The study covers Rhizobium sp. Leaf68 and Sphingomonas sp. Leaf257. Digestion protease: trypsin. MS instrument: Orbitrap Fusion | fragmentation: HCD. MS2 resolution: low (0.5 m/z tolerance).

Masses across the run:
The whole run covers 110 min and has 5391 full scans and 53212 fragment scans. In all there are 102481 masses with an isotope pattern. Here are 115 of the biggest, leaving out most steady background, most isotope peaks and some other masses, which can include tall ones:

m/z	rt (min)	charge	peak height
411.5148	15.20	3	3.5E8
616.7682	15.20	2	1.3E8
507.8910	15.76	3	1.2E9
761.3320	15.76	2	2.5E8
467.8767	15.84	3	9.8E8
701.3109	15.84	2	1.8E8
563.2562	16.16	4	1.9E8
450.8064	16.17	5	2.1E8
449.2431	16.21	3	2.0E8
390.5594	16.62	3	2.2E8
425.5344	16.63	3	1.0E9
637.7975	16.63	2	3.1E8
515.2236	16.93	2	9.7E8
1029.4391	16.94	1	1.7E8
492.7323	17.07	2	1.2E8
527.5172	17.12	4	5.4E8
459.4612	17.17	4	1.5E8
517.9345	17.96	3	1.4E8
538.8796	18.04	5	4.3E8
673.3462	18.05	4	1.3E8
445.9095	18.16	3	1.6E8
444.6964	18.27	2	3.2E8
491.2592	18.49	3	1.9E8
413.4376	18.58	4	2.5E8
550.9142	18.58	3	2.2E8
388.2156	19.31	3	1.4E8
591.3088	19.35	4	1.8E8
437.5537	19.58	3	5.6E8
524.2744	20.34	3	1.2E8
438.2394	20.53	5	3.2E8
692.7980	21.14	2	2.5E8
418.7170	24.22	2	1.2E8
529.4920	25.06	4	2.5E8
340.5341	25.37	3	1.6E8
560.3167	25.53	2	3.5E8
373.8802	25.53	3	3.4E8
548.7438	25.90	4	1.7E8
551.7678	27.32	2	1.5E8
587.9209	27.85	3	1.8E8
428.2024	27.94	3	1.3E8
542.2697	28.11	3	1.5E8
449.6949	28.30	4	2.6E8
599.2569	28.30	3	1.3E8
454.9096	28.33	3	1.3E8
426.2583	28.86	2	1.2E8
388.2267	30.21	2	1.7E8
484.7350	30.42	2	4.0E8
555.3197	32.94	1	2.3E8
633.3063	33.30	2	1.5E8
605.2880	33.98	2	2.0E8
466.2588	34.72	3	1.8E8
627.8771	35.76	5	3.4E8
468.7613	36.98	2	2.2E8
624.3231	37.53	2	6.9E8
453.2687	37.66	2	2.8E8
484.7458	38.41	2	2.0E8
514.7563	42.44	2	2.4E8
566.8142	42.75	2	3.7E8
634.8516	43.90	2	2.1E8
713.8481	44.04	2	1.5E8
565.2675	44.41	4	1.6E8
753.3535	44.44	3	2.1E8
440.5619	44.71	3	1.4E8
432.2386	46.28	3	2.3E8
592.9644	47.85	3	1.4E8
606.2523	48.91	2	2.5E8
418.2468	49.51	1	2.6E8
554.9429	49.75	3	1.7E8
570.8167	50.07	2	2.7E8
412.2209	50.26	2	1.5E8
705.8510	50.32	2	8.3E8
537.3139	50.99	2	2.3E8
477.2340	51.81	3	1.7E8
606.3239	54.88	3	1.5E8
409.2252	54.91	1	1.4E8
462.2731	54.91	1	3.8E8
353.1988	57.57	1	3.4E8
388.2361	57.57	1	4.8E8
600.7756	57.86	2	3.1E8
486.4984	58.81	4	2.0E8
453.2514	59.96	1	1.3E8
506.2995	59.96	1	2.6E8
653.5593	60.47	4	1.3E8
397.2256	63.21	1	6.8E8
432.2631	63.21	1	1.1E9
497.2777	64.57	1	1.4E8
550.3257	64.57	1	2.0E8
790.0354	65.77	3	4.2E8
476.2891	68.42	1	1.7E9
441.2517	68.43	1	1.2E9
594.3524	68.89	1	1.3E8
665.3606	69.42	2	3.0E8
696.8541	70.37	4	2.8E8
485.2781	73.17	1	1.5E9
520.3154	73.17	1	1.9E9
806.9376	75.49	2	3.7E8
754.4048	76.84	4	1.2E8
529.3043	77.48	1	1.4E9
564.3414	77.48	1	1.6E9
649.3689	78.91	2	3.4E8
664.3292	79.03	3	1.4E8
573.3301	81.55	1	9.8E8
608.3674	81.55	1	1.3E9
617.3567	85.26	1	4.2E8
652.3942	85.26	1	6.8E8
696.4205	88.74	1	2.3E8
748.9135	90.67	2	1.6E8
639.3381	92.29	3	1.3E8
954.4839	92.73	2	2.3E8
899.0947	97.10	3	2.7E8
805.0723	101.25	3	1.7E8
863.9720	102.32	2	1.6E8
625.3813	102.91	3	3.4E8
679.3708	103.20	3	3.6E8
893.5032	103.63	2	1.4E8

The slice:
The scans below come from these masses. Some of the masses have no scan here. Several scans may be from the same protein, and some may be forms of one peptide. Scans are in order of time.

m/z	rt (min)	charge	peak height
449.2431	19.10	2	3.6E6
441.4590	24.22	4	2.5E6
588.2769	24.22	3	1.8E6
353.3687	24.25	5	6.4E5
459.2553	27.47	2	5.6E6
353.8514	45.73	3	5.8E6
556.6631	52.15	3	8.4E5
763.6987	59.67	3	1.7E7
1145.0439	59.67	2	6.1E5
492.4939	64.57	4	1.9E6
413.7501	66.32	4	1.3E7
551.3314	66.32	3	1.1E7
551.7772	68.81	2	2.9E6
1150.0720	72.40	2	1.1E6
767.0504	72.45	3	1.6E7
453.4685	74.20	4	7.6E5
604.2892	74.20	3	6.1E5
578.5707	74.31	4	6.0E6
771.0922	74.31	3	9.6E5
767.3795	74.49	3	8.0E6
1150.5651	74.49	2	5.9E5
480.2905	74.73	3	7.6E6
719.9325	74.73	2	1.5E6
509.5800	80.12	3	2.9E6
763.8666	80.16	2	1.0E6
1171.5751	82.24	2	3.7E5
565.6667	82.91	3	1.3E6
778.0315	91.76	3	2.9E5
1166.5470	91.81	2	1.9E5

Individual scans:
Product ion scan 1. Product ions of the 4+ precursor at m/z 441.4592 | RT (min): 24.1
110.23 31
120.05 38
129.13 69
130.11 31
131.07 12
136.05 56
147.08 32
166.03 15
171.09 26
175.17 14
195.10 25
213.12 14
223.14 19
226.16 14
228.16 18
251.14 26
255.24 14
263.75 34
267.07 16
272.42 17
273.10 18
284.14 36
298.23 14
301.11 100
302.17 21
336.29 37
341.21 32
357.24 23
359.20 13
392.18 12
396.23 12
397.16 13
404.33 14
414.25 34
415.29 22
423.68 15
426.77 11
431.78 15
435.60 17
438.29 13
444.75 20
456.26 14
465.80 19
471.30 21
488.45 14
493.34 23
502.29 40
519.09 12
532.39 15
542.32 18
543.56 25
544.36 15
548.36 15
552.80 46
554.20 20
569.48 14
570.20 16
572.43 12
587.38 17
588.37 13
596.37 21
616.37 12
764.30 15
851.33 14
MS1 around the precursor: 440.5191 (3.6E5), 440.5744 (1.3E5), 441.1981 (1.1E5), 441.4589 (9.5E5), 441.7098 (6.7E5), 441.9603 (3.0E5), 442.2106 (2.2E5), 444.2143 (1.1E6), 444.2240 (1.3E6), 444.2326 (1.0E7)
Candidate: YHLGTSTDREFDGHK (0.99)
Ion assignments:
ion	m/z
y1	147.08
y2	284.14
y3	341.21
y3++	171.09
y4	456.26
y7++	444.75
y8++	502.29
y9++	552.80
y10++	596.37
b2	301.11
b3	414.25
b4	471.30
y1-H2O	129.13
b3-H2O	396.23
a2	273.10
b8++ or y4-H2O	438.29
imm H	110.23
imm F	120.05
imm Y	136.05

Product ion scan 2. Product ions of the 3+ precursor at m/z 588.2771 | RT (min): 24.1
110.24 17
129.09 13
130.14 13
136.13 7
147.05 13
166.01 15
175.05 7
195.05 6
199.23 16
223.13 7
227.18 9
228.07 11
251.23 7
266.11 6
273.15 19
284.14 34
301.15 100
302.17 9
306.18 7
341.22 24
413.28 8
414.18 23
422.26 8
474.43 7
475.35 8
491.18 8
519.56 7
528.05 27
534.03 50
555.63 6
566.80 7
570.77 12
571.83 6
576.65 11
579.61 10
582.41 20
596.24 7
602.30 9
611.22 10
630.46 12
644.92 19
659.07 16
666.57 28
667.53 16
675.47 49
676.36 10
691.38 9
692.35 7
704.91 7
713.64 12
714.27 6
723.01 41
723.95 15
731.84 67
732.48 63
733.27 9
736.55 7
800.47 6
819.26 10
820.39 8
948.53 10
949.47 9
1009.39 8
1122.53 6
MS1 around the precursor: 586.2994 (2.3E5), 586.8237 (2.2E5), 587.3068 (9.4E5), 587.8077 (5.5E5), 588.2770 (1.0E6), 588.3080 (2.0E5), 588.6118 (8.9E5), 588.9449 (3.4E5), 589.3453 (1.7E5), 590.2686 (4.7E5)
Same neutral mass as scan 1, in a different charge state and at about the same time. Recurring here: scan 1's b2, b3, y1, y2, y3 and y10++.
Candidate: YHLGTSTDREFDGHK (0.99)
Ion assignments:
ion	m/z
y1	147.05
y2	284.14
y3	341.22
y10++	596.24
y12++	675.47
y13++	731.84
y14+++	534.03
b2	301.15
b3	414.18
y1-H2O	129.09
y2-H2O	266.11
y6-H2O	714.27
y13-H2O++	723.01
a2	273.15
precursor-H2O+++	582.41
imm H	110.24

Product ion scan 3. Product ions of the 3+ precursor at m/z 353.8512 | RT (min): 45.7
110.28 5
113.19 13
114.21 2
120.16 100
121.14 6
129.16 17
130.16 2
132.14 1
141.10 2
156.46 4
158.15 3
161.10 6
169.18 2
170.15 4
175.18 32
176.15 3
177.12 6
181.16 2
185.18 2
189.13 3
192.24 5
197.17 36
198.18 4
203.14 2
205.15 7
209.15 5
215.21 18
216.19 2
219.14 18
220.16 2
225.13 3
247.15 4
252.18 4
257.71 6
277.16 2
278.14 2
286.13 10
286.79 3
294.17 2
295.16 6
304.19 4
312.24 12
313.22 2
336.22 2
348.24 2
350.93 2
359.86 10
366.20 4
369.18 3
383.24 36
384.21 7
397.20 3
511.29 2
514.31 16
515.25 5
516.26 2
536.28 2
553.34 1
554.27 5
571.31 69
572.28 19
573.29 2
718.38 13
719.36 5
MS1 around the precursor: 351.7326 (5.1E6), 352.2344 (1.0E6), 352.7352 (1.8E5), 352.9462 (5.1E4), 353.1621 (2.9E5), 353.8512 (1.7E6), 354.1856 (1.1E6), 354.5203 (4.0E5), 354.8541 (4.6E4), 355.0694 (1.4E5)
Candidate: EIVFGMAHR (0.99)
Ion assignments:
ion	m/z
y1	175.18
y2	312.24
y3	383.24
y4	514.31
y4++	257.71
y5	571.31
y5++	286.13
y6	718.38
y6++	359.86
y1-NH3	158.15
y2-NH3	295.16
b2-H2O	225.13
a2	215.21
imm F	120.16
y3 isotope	384.21
y4 isotope	515.25
y5 isotope	572.28
y6 isotope	719.36

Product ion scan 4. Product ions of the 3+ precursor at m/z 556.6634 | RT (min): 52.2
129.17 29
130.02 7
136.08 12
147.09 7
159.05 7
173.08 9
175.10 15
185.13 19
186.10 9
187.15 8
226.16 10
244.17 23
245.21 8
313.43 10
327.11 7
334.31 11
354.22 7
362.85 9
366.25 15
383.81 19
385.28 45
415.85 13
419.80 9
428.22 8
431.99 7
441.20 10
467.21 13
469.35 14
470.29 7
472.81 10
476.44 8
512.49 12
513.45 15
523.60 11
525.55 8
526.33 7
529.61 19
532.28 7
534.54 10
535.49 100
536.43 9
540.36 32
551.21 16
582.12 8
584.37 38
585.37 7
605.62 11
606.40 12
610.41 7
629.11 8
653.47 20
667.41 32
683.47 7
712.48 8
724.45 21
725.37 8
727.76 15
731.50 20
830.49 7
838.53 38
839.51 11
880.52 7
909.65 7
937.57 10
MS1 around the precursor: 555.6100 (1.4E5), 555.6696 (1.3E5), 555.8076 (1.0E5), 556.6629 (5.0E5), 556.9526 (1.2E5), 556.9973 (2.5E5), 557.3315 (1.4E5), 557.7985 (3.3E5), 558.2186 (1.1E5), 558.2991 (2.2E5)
Candidate: GRLNVLANVM[Oxidation]AKPLR (0.99)
Ion assignments:
ion	m/z
y1	175.10
y3	385.28
y4	513.45
y5	584.37
y6	731.50
y6++	366.25
y7	830.49
y7++	415.85
y8++	472.81
b4	441.20
b5	540.36
b6	653.47
b7	724.45
b7++	362.85
b8	838.53
b8++	419.80
b9	937.57
b9++	469.35
y5 isotope	585.37
b7 isotope	725.37
b8 isotope	839.51

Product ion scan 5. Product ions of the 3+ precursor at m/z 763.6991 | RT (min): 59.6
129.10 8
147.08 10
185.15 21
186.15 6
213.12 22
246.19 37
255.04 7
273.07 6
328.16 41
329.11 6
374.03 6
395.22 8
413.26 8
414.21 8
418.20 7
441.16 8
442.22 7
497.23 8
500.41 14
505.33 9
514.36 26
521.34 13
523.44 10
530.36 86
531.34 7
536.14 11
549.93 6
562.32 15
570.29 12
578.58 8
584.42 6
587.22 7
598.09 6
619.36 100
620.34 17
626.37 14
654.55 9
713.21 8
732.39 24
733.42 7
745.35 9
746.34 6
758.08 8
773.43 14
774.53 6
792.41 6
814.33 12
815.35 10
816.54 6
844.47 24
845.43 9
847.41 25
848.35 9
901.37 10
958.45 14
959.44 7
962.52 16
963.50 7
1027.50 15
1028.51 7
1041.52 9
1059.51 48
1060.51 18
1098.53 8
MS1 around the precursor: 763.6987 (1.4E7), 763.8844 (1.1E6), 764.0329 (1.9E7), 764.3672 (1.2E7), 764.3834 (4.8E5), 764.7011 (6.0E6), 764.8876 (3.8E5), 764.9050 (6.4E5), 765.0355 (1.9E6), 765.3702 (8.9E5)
Candidate: VIFHEFAGGSANPDDIGGSGDVK (0.99)
Ion assignments:
ion	m/z
y1	147.08
y2	246.19
y4	418.20
y5	505.33
y6	562.32
y7	619.36
y8	732.39
y9	847.41
y10	962.52
y11	1059.51
y11++	530.36
y12++	587.22
b2	213.12
b4	497.23
b5	626.37
b6	773.43
b7	844.47
b8	901.37
b9	958.45
b10++	523.44
y1-H2O	129.10
y11-H2O	1041.52
y11-H2O++	521.34
b10-H2O	1027.50
b11-H2O	1098.53
b11-H2O++	549.93
a2	185.15
y7 isotope	620.34
y8 isotope	733.42
b6 isotope	774.53
b7 isotope	845.43
y9 isotope	848.35
b9 isotope	959.44
y10 isotope	963.50
b10-H2O isotope	1028.51
y11 isotope	1060.51

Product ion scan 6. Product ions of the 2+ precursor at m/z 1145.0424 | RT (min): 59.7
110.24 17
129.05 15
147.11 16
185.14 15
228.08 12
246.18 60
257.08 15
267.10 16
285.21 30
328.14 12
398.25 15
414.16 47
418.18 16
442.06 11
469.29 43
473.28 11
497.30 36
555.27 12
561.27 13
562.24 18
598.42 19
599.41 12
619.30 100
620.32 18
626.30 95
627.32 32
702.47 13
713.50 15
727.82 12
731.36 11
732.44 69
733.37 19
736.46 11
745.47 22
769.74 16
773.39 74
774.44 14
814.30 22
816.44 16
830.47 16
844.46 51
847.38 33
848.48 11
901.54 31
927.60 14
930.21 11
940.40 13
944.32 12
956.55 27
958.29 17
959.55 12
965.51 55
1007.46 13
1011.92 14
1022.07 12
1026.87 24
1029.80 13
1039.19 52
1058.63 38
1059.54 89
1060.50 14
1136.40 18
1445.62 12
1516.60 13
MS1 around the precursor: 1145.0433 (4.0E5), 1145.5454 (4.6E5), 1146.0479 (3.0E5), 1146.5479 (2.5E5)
Same neutral mass as scan 5, in a different charge state and at about the same time. Recurring here: that scan's y1, y2, y4, y6, y7, y8, y9 and y11.
Candidate: VIFHEFAGGSANPDDIGGSGDVK (0.99)
Ion assignments:
ion	m/z
y1	147.11
y2	246.18
y4	418.18
y6	562.24
y7	619.30
y8	732.44
y9	847.38
y11	1059.54
y16	1445.62
y17	1516.60
y20++	965.51
y21++	1039.19
b4	497.30
b5	626.30
b6	773.39
b7	844.46
b8	901.54
y1-H2O	129.05
y2-H2O	228.08
y9-NH3	830.47
b9-H2O	940.40
a2	185.14
a4	469.29
a5	598.42
a6	745.47
a7	816.44
y7 isotope	620.32
b5 isotope	627.32
y8 isotope	733.37
b6 isotope	774.44
y9 isotope	848.48
y11 isotope	1060.50

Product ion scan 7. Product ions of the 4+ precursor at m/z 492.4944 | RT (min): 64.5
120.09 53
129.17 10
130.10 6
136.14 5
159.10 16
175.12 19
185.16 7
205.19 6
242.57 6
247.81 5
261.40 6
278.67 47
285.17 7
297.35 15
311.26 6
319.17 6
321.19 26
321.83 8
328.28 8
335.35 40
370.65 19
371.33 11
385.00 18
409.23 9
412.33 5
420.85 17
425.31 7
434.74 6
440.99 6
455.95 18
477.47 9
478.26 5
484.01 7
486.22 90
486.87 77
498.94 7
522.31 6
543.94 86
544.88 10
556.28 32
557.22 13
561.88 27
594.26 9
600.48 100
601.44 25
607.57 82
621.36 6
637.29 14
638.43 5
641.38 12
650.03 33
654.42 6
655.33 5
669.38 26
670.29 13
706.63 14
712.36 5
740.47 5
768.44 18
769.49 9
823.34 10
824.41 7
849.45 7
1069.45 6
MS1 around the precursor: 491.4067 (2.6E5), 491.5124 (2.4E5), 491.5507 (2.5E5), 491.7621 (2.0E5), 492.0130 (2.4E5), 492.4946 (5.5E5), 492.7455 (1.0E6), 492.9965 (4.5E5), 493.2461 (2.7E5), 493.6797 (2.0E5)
Candidate: FHRDIVIDMWC[Carbamidomethyl]YRR (0.99)
Ion assignments:
ion	m/z
y1	175.12
y3++	247.81
y4	654.42
y5++	420.85
y7++	543.94
y8++	600.48
y9++	650.03
y10++	706.63
y12+++	561.88
y13+++	607.57
b2	285.17
b4	556.28
b4++	278.67
b5	669.38
b5++	335.35
b6	768.44
b6++	385.00
b8++	498.94
y4-NH3	637.29
y5-NH3	823.34
y7-NH3	1069.45
a6	740.47
imm F	120.09
imm Y	136.14
imm W	159.10
b4 isotope	557.22
y4-NH3 isotope	638.43
b5 isotope	670.29
b6 isotope	769.49

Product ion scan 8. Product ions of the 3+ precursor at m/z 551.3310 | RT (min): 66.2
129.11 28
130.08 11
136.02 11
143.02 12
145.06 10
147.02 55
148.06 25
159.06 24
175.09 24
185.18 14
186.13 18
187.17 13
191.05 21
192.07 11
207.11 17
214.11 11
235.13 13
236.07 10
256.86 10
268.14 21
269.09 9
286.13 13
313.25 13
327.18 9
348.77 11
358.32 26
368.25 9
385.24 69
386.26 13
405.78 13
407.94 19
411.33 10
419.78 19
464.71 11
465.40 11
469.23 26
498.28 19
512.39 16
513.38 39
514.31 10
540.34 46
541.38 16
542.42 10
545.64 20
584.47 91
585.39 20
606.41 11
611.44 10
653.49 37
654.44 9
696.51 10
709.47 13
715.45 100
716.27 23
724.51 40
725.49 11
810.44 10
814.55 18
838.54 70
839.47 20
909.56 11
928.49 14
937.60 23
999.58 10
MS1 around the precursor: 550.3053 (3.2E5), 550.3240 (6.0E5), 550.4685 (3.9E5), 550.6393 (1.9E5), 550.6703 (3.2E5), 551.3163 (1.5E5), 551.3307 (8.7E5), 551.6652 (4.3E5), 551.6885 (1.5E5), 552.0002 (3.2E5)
Against scan 4, the neutral mass is about 16.00 Da lighter. Shared peaks include that scan's b8, b8++, b9, b9++, y1, y3, y4 and y5. Shifted by that mass, divided by the ion's charge: scan 4's y6 to 715.45, y6++ to 358.32, y7 to 814.55, y7++ to 407.94, y8++ to 464.71.
Candidate: GRLNVLANVMAKPLR (0.99)
Ion assignments:
ion	m/z
y1	175.09
y3	385.24
y4	513.38
y5	584.47
y6	715.45
y6++	358.32
y7	814.55
y7++	407.94
y8	928.49
y8++	464.71
y9	999.58
y11++	606.41
b2	214.11
b5	540.34
b6	653.49
b7	724.51
b8	838.54
b8++	419.78
b9	937.60
b9++	469.23
y3-NH3	368.25
a2	186.13
a5	512.39
b3 or b6++	327.18
precursor-H2O+++	545.64
y3 isotope	386.26
y4 isotope	514.31
b5 isotope	541.38
y5 isotope	585.39
b6 isotope	654.44
y6 isotope	716.27
b7 isotope	725.49
b8 isotope	839.47

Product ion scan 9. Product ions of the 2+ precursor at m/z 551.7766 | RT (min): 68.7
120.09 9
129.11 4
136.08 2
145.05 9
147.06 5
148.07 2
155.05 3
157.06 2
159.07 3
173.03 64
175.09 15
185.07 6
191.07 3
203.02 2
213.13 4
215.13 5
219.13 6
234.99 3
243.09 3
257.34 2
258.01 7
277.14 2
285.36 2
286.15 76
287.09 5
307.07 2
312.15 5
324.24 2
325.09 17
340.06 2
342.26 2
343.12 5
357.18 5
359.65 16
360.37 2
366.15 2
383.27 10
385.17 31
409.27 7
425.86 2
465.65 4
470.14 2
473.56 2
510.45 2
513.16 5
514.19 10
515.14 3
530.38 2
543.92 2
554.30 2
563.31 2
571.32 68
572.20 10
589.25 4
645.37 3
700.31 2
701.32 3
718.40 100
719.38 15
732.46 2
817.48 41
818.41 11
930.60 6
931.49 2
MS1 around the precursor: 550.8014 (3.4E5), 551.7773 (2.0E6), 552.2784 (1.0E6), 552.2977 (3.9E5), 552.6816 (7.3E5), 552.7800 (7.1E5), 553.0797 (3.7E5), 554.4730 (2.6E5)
Compared with scan 3, this peptide measures about 43.01 Da heavier. Shared peaks include scan 3's y1, y2, y3, y4, y5, y6 and y6++.
Candidate: [Carbamyl]-EIVFGMAHR (0.90)
Ion assignments:
ion	m/z
y1	175.09
y2	312.15
y3	383.27
y4	514.19
y5	571.32
y6	718.40
y6++	359.65
y7	817.48
y7++	409.27
y8	930.60
b1	173.03
b2	286.15
b3	385.17
b5	589.25
y3-NH3	366.15
y5-NH3	554.30
y6-NH3	701.32
a1	145.05
a3	357.18
imm F	120.09
y4 isotope	515.14
y5 isotope	572.20
y6 isotope	719.38
y7 isotope	818.41
y8 isotope	931.49

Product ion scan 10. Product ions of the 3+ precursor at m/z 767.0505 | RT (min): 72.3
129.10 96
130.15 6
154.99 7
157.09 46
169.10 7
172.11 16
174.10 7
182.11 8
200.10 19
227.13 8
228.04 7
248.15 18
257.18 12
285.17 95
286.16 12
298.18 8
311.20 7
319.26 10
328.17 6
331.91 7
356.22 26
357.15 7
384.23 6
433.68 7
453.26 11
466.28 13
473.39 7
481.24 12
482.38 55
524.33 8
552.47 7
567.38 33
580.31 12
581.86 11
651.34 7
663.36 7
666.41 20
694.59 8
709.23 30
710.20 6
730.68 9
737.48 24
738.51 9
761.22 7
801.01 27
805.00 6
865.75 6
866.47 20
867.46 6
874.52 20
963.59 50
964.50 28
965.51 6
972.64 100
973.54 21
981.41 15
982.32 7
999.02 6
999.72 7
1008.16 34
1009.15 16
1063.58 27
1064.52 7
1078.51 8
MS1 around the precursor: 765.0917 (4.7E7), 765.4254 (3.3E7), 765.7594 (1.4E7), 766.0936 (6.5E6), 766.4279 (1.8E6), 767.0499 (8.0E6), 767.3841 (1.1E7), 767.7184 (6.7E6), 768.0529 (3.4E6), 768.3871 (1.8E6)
Candidate: GVQAPVFHVNGDDPEAVTFATK (0.99)
Ion assignments:
ion	m/z
y2	248.15
y3	319.26
y4	466.28
y5	567.38
y6	666.41
y7	737.48
y8	866.47
y8++	433.68
y9	963.59
y9++	482.38
y10	1078.51
y15++	801.01
y16++	874.52
y18++	972.64
y19++	1008.16
b2	157.09
b3	285.17
b4	356.22
b5	453.26
b5++	227.13
b6	552.47
y19-H2O++	999.02
a3	257.18
a4	328.17
a6	524.33
a2 or y1-H2O	129.10
b4 isotope	357.15
y7 isotope	738.51
y8 isotope	867.46
y9 isotope	964.50

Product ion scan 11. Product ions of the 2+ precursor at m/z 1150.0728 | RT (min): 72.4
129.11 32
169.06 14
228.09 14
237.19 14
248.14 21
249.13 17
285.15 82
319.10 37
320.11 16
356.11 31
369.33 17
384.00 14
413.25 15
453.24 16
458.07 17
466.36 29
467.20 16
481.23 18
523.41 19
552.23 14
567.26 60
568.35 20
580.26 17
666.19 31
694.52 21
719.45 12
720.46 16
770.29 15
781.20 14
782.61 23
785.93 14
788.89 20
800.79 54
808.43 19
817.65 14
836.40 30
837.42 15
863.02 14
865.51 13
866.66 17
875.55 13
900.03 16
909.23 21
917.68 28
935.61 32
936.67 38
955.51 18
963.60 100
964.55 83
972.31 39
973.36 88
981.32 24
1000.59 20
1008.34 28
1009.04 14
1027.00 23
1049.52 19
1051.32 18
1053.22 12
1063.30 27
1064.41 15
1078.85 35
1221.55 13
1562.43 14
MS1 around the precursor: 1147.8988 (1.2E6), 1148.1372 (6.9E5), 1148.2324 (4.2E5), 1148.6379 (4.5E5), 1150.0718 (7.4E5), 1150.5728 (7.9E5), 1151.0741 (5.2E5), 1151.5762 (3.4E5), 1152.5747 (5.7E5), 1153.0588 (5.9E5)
The same neutral mass as scan 10, in a different charge state and at about the same time. Recurring here: that scan's y2, y3, y4, y5, y6, y9, y15++ and y18++.
Candidate: GVQAPVFHVNGDDPEAVTFATK (0.99)
Ion assignments:
ion	m/z
y2	248.14
y3	319.10
y4	466.36
y5	567.26
y6	666.19
y9	963.60
y15++	800.79
y18++	972.31
b3	285.15
b4	356.11
b5	453.24
b6	552.23
b8	836.40
b9	935.61
b10	1049.52
b12	1221.55
b16++	817.65
y7-H2O	719.45
y7-NH3	720.46
a2	129.11
a8	808.43
b18++ or b9-H2O	917.68
y5 isotope	568.35
b8 isotope	837.42

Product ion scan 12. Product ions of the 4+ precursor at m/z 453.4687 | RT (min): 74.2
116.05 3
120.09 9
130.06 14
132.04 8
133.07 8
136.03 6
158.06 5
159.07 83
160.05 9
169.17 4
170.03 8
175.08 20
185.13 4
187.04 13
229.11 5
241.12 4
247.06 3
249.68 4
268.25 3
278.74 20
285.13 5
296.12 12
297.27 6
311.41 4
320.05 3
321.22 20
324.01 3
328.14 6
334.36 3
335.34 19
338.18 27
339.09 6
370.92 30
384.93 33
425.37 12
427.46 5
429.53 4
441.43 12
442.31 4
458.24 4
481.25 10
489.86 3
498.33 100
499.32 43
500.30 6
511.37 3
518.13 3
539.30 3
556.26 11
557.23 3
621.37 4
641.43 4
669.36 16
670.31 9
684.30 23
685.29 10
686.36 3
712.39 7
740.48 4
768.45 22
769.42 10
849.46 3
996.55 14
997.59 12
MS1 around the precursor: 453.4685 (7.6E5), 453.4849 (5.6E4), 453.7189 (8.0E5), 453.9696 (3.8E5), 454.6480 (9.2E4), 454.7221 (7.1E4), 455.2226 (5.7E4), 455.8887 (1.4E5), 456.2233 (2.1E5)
Relative to scan 7, the neutral mass is about 156.10 Da lighter. The peaks in common include that scan's b2, b4, b4++, b5, b5++, b6, b6++ and y1. Shifted by that mass: scan 7's y4 to 498.33 (y3 here).
Candidate: FHRDIVIDMWC[Carbamidomethyl]YR (0.99)
Ion assignments:
ion	m/z
y1	175.08
y2	338.18
y3	498.33
y3++	249.68
y4	684.30
b2	285.13
b4	556.26
b4++	278.74
b5	669.36
b5++	335.34
b6	768.45
b6++	384.93
b7++	441.43
b8	996.55
y1-NH3	158.06
y2-NH3	321.22
y3-NH3	481.25
b4-NH3	539.30
imm F	120.09
imm Y	136.03
imm W	159.07
y3 isotope	499.32
b4 isotope	557.23
b5 isotope	670.31
y4 isotope	685.29
b6 isotope	769.42

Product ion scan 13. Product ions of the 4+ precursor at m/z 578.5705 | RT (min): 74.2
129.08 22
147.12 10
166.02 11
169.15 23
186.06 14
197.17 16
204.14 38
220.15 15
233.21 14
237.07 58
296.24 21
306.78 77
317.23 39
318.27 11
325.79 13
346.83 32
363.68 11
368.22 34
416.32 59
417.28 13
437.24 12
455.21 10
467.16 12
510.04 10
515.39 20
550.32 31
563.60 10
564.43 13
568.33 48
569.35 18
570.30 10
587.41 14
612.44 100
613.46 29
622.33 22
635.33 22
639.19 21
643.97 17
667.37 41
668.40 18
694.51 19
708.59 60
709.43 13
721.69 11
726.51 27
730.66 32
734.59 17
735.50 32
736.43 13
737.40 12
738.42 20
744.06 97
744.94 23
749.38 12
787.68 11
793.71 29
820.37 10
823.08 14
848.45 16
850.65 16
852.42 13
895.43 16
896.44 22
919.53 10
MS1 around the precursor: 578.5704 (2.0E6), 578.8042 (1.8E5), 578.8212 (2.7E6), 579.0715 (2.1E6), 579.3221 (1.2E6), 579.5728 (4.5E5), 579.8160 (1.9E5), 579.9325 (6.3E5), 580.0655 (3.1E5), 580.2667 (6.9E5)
Candidate: VHMSLVANPSHLEAVNPVVLGK (0.99)
Ion assignments:
ion	m/z
y1	147.12
y2	204.14
y3	317.23
y4	416.32
y5	515.39
y6	612.44
y6++	306.78
y7	726.51
y9	896.44
y14++	730.66
y15++	787.68
y16++	823.08
b2	237.07
b3	368.22
b4	455.21
b5	568.33
b6	667.37
b7	738.42
b8	852.42
b11++	587.41
b12++	643.97
b13++	708.59
b14++	744.06
b15++	793.71
b16++	850.65
y1-H2O	129.08
b4-H2O	437.24
b5-H2O	550.32
y4 isotope	417.28
b5 isotope	569.35
y6 isotope	613.46
b6 isotope	668.40

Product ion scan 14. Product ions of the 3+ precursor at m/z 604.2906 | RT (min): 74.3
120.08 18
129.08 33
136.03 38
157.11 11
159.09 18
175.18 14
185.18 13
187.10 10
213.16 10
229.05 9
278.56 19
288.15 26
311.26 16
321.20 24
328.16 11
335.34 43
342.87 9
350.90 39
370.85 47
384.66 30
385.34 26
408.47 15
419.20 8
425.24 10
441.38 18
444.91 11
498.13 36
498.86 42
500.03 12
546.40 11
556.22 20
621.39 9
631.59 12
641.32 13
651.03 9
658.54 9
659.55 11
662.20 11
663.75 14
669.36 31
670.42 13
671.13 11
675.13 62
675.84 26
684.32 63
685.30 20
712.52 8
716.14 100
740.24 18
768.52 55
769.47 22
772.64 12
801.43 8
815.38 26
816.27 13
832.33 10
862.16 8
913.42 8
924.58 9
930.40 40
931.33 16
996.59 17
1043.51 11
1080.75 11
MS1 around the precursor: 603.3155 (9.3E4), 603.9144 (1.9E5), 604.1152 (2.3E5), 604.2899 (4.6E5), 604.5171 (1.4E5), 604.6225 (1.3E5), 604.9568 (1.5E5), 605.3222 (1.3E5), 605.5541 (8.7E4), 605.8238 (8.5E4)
Same neutral mass as scan 12, in a different charge state and at about the same time. Recurring here: scan 12's b5, b5++, b6, b6++, b8, y1, y3 and y4.
Candidate: FHRDIVIDMWC[Carbamidomethyl]YR (0.99)
Ion assignments:
ion	m/z
y1	175.18
y3	498.13
y4	684.32
y4++	342.87
y5	815.38
y6	930.40
y7	1043.51
y12++	832.33
b4	556.22
b5	669.36
b5++	335.34
b6	768.52
b6++	384.66
b8	996.59
b8++	498.86
y1-H2O	157.11
y2-NH3	321.20
b7++ or b3	441.38
imm F	120.08
imm Y	136.03
imm W	159.09
b5 isotope	670.42
y4 isotope	685.30
b6 isotope	769.47
y5 isotope	816.27
y6 isotope	931.33

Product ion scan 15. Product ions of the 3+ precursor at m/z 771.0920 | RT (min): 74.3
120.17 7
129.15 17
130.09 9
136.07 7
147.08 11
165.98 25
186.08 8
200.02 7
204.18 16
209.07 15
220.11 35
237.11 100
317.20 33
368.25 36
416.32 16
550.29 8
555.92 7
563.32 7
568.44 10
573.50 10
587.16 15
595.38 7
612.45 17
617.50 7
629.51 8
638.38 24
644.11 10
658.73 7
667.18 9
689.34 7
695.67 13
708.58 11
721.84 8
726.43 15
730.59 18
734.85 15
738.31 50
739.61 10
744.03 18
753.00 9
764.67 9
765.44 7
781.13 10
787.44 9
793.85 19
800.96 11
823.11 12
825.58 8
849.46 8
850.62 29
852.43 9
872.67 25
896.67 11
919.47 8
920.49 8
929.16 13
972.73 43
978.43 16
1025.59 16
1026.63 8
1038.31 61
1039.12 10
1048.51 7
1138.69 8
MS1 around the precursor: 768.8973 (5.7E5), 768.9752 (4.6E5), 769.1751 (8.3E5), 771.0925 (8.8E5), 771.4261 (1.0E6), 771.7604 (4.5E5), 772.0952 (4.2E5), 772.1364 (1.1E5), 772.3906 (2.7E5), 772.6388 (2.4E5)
The same neutral mass as scan 13, in a different charge state and at about the same time. Shared peaks include that scan's y3, y4, y6, y7, y9, y14++, y15++ and y16++.
Candidate: VHMSLVANPSHLEAVNPVVLGK (0.99)
Ion assignments:
ion	m/z
y1	147.08
y2	204.18
y3	317.20
y4	416.32
y6	612.45
y7	726.43
y8	825.58
y9	896.67
y10	1025.59
y11	1138.69
y12++	638.38
y14++	730.59
y15++	787.44
y16++	823.11
y17++	872.67
y18++	929.16
y19++	972.73
y20++	1038.31
b2	237.11
b3	368.25
b8	852.43
b11++	587.16
b12++	644.11
b13++	708.58
b14++	744.03
b15++	793.85
b16++	850.62
y1-H2O	129.15
y2-H2O	186.08
y6-NH3	595.38
y12-H2O++	629.51
b5-H2O	550.29
b14-H2O++	734.85
a2 or y4++	209.07
b7 or y21+++	738.31
y10 isotope	1026.63

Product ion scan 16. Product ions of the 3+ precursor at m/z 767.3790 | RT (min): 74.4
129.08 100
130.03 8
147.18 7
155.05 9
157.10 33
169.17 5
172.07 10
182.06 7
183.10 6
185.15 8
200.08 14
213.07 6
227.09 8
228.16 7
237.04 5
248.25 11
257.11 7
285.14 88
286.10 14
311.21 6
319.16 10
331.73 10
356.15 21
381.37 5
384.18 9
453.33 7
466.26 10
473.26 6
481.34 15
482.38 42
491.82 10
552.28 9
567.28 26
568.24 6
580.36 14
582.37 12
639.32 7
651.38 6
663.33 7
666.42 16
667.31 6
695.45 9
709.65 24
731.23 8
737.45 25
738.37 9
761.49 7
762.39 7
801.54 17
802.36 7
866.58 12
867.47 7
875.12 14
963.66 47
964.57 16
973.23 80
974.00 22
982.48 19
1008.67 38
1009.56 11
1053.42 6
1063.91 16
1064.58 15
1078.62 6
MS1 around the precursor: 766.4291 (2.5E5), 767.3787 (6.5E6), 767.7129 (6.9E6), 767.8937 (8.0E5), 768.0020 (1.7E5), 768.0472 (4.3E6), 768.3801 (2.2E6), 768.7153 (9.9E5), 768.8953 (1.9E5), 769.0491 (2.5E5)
Relative to scan 11, this peptide measures about 0.98 Da heavier. Shared peaks include scan 11's b5, b6, y2, y3, y4, y5, y6 and y9.
Candidate: GVQAPVFHVN[Deamidated]GDDPEAVTFATK (0.90)
Ion assignments:
ion	m/z
y1	147.18
y2	248.25
y3	319.16
y4	466.26
y5	567.28
y6	666.42
y7	737.45
y9	963.66
y9++	482.38
y10	1078.62
y15++	801.54
y16++	875.12
y18++	973.23
y19++	1008.67
b2	157.10
b3	285.14
b4	356.15
b5	453.33
b6	552.28
b19-H2O++	982.48
a3	257.11
a2 or y1-H2O	129.08
y8 or y16-NH3++	866.58
precursor-H2O+++	761.49
y5 isotope	568.24
y6 isotope	667.31
y7 isotope	738.37
y9 isotope	964.57

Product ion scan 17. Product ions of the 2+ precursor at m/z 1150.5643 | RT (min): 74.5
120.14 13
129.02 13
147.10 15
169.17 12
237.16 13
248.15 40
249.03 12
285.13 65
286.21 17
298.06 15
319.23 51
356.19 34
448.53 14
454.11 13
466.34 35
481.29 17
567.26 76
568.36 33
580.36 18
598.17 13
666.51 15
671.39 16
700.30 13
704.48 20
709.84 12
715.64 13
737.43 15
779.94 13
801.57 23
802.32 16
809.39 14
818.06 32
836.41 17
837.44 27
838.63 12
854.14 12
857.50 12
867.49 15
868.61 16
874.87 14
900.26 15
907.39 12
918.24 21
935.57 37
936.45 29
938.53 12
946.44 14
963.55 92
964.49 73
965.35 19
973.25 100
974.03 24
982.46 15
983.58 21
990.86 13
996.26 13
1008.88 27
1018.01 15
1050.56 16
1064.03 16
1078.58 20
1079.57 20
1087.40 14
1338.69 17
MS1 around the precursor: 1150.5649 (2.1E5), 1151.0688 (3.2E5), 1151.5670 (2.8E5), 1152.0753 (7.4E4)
The same neutral mass as scan 16, in a different charge state and at about the same time. The peaks in common include scan 16's y5, y6, y7, y9, y10, y15++, y16++ and y18++.
Candidate: GVQAPVFHVN[Deamidated]GDDPEAVTFATK (0.90)
Ion assignments:
ion	m/z
y1	147.10
y2	248.15
y3	319.23
y4	466.34
y5	567.26
y6	666.51
y7	737.43
y9	963.55
y10	1078.58
y15++	801.57
y16++	874.87
y18++	973.25
b3	285.13
b4	356.19
b8	836.41
b9	935.57
b10	1050.56
b16++	818.06
b17++	867.49
a7	671.39
a11	1079.57
a2 or y1-H2O	129.02
imm F	120.14
y5 isotope	568.36

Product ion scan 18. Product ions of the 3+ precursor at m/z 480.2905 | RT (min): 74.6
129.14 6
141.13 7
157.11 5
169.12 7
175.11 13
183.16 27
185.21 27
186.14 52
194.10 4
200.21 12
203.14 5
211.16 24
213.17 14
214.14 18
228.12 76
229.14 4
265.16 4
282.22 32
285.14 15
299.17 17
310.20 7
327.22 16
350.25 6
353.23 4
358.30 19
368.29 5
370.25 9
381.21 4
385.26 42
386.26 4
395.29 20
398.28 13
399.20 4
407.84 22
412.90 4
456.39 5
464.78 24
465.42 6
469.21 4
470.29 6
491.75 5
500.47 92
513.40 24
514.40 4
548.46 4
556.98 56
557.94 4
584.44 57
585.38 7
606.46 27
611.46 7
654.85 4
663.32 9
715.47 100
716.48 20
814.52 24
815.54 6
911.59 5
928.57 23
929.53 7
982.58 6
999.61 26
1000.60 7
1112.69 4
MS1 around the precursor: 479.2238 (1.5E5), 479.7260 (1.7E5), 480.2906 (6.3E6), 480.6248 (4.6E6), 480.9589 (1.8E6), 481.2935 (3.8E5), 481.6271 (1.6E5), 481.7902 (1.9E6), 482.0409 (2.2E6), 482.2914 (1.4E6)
Against scan 8, the neutral mass is about 213.12 Da lighter. Recurring here: that scan's y6, y6++, y7, y7++, y8, y8++, y9 and y11++. Shifted by that mass: that scan's b5 to 327.22 (b3 here).
Candidate: LNVLANVMAKPLR (0.99)
Ion assignments:
ion	m/z
y1	175.11
y3	385.26
y4	513.40
y5	584.44
y6	715.47
y6++	358.30
y7	814.52
y7++	407.84
y8	928.57
y8++	464.78
y9	999.61
y9++	500.47
y10	1112.69
y10++	556.98
y11++	606.46
y12++	663.32
b2	228.12
b3	327.22
y1-H2O	157.11
y3-NH3	368.29
y8-NH3	911.59
y9-NH3	982.58
b2-NH3	211.16
a2	200.21
a3	299.17
y3 isotope	386.26
y4 isotope	514.40
y5 isotope	585.38
y6 isotope	716.48
y7 isotope	815.54
y8 isotope	929.53
y9 isotope	1000.60

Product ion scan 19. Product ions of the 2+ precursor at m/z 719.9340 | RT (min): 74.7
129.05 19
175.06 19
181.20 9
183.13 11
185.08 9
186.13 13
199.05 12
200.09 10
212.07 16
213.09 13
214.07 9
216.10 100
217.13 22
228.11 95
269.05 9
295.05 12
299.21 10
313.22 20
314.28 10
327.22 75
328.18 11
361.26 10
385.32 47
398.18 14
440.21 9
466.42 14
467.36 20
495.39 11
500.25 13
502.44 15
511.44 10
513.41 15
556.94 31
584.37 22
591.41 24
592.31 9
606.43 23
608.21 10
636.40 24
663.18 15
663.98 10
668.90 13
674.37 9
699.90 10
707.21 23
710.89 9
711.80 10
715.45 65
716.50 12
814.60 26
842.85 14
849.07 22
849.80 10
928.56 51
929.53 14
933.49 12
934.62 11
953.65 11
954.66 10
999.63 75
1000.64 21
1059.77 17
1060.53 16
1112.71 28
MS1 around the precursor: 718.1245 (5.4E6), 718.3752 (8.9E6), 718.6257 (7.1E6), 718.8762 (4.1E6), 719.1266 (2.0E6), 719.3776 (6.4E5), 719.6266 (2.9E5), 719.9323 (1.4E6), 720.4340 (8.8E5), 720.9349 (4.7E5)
The same neutral mass as scan 18, at another charge and at about the same time. Shared peaks include scan 18's y5, y6, y7, y8, y9, y10, y10++ and y11++.
Candidate: LNVLANVMAKPLR (0.99)
Ion assignments:
ion	m/z
y1	175.06
y3	385.32
y4	513.41
y5	584.37
y6	715.45
y7	814.60
y8	928.56
y9	999.63
y10	1112.71
y10++	556.94
y11++	606.43
b2	228.11
b3	327.22
b4	440.21
b5	511.44
y4-H2O	495.39
a3	299.21
precursor-H2O++	710.89
y6 isotope	716.50
y8 isotope	929.53
y9 isotope	1000.64

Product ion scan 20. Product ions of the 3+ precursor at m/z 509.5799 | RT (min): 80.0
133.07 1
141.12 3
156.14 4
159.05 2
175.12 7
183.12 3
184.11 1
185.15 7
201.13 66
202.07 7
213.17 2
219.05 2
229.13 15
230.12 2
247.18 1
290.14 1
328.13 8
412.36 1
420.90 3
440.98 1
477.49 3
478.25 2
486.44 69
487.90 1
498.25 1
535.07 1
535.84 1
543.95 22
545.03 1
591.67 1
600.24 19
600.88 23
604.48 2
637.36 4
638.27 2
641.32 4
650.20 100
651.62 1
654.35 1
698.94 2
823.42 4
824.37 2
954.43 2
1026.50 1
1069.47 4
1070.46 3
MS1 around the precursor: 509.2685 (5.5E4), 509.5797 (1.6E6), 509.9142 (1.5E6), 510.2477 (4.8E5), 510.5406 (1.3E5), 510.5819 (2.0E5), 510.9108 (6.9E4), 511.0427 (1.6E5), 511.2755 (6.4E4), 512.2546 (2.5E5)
Against scan 7, the neutral mass is about 440.23 Da lighter. Recurring here: that scan's y1, y5++, y7++, y8++ and y9++. Moved by the same mass, divided by the ion's charge: scan 7's b5 to 229.13 (b2 here), b6 to 328.13 (b3 here), y10++ to 486.44 (y6++ here).
Candidate: DIVIDMWC[Carbamidomethyl]YRR (0.99)
Ion assignments:
ion	m/z
y1	175.12
y5++	420.90
y6++	486.44
y7++	543.95
y8++	600.24
y9++	650.20
b2	229.13
b3	328.13
y4-NH3	637.36
y5-NH3	823.42
y7-NH3	1069.47
a2	201.13
y4-NH3 isotope	638.27
y5-NH3 isotope	824.37
y7-NH3 isotope	1070.46

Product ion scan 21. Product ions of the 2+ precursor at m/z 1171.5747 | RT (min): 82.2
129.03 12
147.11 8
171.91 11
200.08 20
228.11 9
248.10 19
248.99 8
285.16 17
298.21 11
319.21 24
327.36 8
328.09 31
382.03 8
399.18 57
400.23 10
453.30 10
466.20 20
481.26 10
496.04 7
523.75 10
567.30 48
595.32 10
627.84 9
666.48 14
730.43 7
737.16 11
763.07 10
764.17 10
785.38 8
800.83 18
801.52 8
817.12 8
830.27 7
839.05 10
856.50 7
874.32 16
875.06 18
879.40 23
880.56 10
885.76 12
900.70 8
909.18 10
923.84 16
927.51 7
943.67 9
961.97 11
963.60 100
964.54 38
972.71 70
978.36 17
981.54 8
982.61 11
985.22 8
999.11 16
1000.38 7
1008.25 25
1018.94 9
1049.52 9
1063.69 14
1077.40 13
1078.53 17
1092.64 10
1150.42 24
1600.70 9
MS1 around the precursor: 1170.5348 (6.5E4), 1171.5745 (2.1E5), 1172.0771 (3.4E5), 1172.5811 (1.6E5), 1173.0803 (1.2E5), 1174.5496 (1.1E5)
Relative to scan 11, this peptide measures about 43.00 Da heavier. The peaks in common include that scan's y2, y3, y4, y5, y6, y9, y15++ and y18++. Shifted by that mass: scan 11's b3 to 328.09, b4 to 399.18, b5 to 496.04, b6 to 595.32, b8 to 879.40.
Candidate: [Carbamyl]-GVQAPVFHVNGDDPEAVTFATK (0.85)
Ion assignments:
ion	m/z
y1	147.11
y2	248.10
y3	319.21
y4	466.20
y5	567.30
y6	666.48
y9	963.60
y10	1078.53
y15	1600.70
y15++	800.83
y16++	874.32
y17++	923.84
y18++	972.71
y19++	1008.25
b2	200.08
b3	328.09
b4	399.18
b5	496.04
b6	595.32
b8	879.40
b9	978.36
b10	1092.64
b16++	839.05
y1-H2O	129.03
y19-H2O++	999.11
b4-NH3	382.03
b4 isotope	400.23
b8 isotope	880.56
y9 isotope	964.54

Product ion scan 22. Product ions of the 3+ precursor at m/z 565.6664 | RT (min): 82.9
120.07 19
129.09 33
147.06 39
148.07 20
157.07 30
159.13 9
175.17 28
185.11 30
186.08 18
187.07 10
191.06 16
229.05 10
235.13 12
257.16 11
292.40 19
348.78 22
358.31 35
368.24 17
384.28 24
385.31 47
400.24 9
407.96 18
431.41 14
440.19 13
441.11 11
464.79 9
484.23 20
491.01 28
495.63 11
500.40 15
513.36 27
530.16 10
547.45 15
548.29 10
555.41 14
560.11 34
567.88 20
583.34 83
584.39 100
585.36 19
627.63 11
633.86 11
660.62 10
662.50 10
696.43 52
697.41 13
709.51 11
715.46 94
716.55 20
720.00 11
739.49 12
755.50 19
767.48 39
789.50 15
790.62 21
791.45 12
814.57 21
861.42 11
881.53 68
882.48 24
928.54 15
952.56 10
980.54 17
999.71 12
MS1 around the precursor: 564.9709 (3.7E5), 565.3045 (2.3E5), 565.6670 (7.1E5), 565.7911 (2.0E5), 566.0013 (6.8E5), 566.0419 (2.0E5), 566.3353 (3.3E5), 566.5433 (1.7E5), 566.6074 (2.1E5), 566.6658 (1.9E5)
Compared with scan 8, this peptide measures about 43.01 Da heavier. Shared peaks include scan 8's y5, y6, y6++, y7, y7++, y8, y8++ and y9. Moved by the same mass: that scan's b2 to 257.16, b5 to 583.34, b6 to 696.43, b7 to 767.48, b8 to 881.53.
Candidate: [Carbamyl]-GRLNVLANVMAKPLR (0.70)
Ion assignments:
ion	m/z
y1	175.17
y3	385.31
y4	513.36
y5	584.39
y6	715.46
y6++	358.31
y7	814.57
y7++	407.96
y8	928.54
y8++	464.79
y9	999.71
y9++	500.40
y13++	720.00
b2	257.16
b2++	129.09
b4	484.23
b5	583.34
b5++	292.40
b6	696.43
b6++	348.78
b7	767.48
b7++	384.28
b8	881.53
b9	980.54
b9++	491.01
y1-H2O	157.07
y3-NH3	368.24
b10-H2O++	547.45
a5	555.41
y5 isotope	585.36
y6 isotope	716.55
b8 isotope	882.48

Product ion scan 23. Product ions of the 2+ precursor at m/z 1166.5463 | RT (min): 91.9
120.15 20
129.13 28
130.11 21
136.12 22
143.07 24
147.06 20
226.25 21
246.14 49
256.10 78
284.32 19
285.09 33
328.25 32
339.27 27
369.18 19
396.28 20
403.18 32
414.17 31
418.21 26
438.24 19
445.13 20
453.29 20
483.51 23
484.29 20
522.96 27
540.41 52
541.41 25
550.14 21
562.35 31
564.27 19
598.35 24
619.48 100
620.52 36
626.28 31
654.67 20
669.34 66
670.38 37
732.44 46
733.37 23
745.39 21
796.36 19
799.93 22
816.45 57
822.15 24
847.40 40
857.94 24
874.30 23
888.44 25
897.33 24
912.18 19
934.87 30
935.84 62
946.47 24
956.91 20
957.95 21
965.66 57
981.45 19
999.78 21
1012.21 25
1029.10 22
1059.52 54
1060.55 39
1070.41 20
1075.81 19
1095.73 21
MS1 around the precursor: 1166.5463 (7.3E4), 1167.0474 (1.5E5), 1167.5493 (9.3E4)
Relative to scan 5, this peptide measures about 43.00 Da heavier. The peaks in common include scan 5's y1, y2, y4, y6, y7, y8, y9 and y11. Moved by the same mass: scan 5's b2 to 256.10, b4 to 540.41, b5 to 669.34, b6 to 816.45.
Candidate: [Carbamyl]-VIFHEFAGGSANPDDIGGSGDVK (0.85)
Ion assignments:
ion	m/z
y1	147.06
y2	246.14
y4	418.21
y6	562.35
y7	619.48
y8	732.44
y9	847.40
y11	1059.52
y20++	965.66
y22++	1095.73
b1	143.07
b2	256.10
b3	403.18
b4	540.41
b5	669.34
b6	816.45
b19++	957.95
y1-H2O	129.13
imm F	120.15
b4 isotope	541.41
y7 isotope	620.52
b5 isotope	670.38
y8 isotope	733.37
y11 isotope	1060.55

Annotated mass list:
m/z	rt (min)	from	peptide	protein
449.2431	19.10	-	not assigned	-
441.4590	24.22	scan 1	YHLGTSTDREFDGHK	2-oxoglutarate dehydrogenase E1 component (A0ABU5LM14)
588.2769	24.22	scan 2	YHLGTSTDREFDGHK	2-oxoglutarate dehydrogenase E1 component (A0ABU5LM14)
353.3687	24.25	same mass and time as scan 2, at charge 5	YHLGTSTDREFDGHK	2-oxoglutarate dehydrogenase E1 component (A0ABU5LM14)
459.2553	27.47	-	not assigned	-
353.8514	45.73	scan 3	EIVFGMAHR	2-oxoglutarate dehydrogenase E1 component (A0ABU5LM14)
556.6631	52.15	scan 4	GRLNVLANVM[Oxidation]AKPLR	2-oxoglutarate dehydrogenase E1 component (A0ABU5LM14)
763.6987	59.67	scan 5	VIFHEFAGGSANPDDIGGSGDVK	2-oxoglutarate dehydrogenase E1 component (A0ABU5LM14)
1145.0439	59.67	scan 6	VIFHEFAGGSANPDDIGGSGDVK	2-oxoglutarate dehydrogenase E1 component (A0ABU5LM14)
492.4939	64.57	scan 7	FHRDIVIDMWC[Carbamidomethyl]YRR	2-oxoglutarate dehydrogenase E1 component (A0ABU5LM14)
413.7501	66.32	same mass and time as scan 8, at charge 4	GRLNVLANVMAKPLR	2-oxoglutarate dehydrogenase E1 component (A0ABU5LM14)
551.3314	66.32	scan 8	GRLNVLANVMAKPLR	2-oxoglutarate dehydrogenase E1 component (A0ABU5LM14)
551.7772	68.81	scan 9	[Carbamyl]-EIVFGMAHR	2-oxoglutarate dehydrogenase E1 component (A0ABU5LM14)
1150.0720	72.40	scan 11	GVQAPVFHVNGDDPEAVTFATK	2-oxoglutarate dehydrogenase E1 component (A0ABU5LM14)
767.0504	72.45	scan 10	GVQAPVFHVNGDDPEAVTFATK	2-oxoglutarate dehydrogenase E1 component (A0ABU5LM14)
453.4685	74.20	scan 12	FHRDIVIDMWC[Carbamidomethyl]YR	2-oxoglutarate dehydrogenase E1 component (A0ABU5LM14)
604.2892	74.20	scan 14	FHRDIVIDMWC[Carbamidomethyl]YR	2-oxoglutarate dehydrogenase E1 component (A0ABU5LM14)
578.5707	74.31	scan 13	VHMSLVANPSHLEAVNPVVLGK	2-oxoglutarate dehydrogenase E1 component (A0ABU5LM14)
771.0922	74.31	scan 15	VHMSLVANPSHLEAVNPVVLGK	2-oxoglutarate dehydrogenase E1 component (A0ABU5LM14)
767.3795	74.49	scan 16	GVQAPVFHVN[Deamidated]GDDPEAVTFATK	2-oxoglutarate dehydrogenase E1 component (A0ABU5LM14)
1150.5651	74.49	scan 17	GVQAPVFHVN[Deamidated]GDDPEAVTFATK	2-oxoglutarate dehydrogenase E1 component (A0ABU5LM14)
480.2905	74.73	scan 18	LNVLANVMAKPLR	2-oxoglutarate dehydrogenase E1 component (A0ABU5LM14)
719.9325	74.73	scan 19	LNVLANVMAKPLR	2-oxoglutarate dehydrogenase E1 component (A0ABU5LM14)
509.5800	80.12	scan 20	DIVIDMWC[Carbamidomethyl]YRR	2-oxoglutarate dehydrogenase E1 component (A0ABU5LM14)
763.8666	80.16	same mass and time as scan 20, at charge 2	DIVIDMWC[Carbamidomethyl]YRR	2-oxoglutarate dehydrogenase E1 component (A0ABU5LM14)
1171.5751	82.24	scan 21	[Carbamyl]-GVQAPVFHVNGDDPEAVTFATK	2-oxoglutarate dehydrogenase E1 component (A0ABU5LM14)
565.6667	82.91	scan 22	[Carbamyl]-GRLNVLANVMAKPLR (uncertain)	2-oxoglutarate dehydrogenase E1 component (A0ABU5LM14), if the peptide is right
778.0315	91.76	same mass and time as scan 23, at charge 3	[Carbamyl]-VIFHEFAGGSANPDDIGGSGDVK	2-oxoglutarate dehydrogenase E1 component (A0ABU5LM14)
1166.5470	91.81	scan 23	[Carbamyl]-VIFHEFAGGSANPDDIGGSGDVK	2-oxoglutarate dehydrogenase E1 component (A0ABU5LM14)

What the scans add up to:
- Scans 1, 2, 3, 4, 5, 6, 7, 8, 9, 10, 11, 12, 13, 14, 15, 16, 17, 18, 19, 20, 21 and 23: 10 peptides of 2-oxoglutarate dehydrogenase E1 component (N4G62_02840, A0ABU5LM14, Sphingomonas sanguinis). These scans cover residues 275-358, 439-460 and 469-482 of its 992 residues. Scan 22 may belong here too.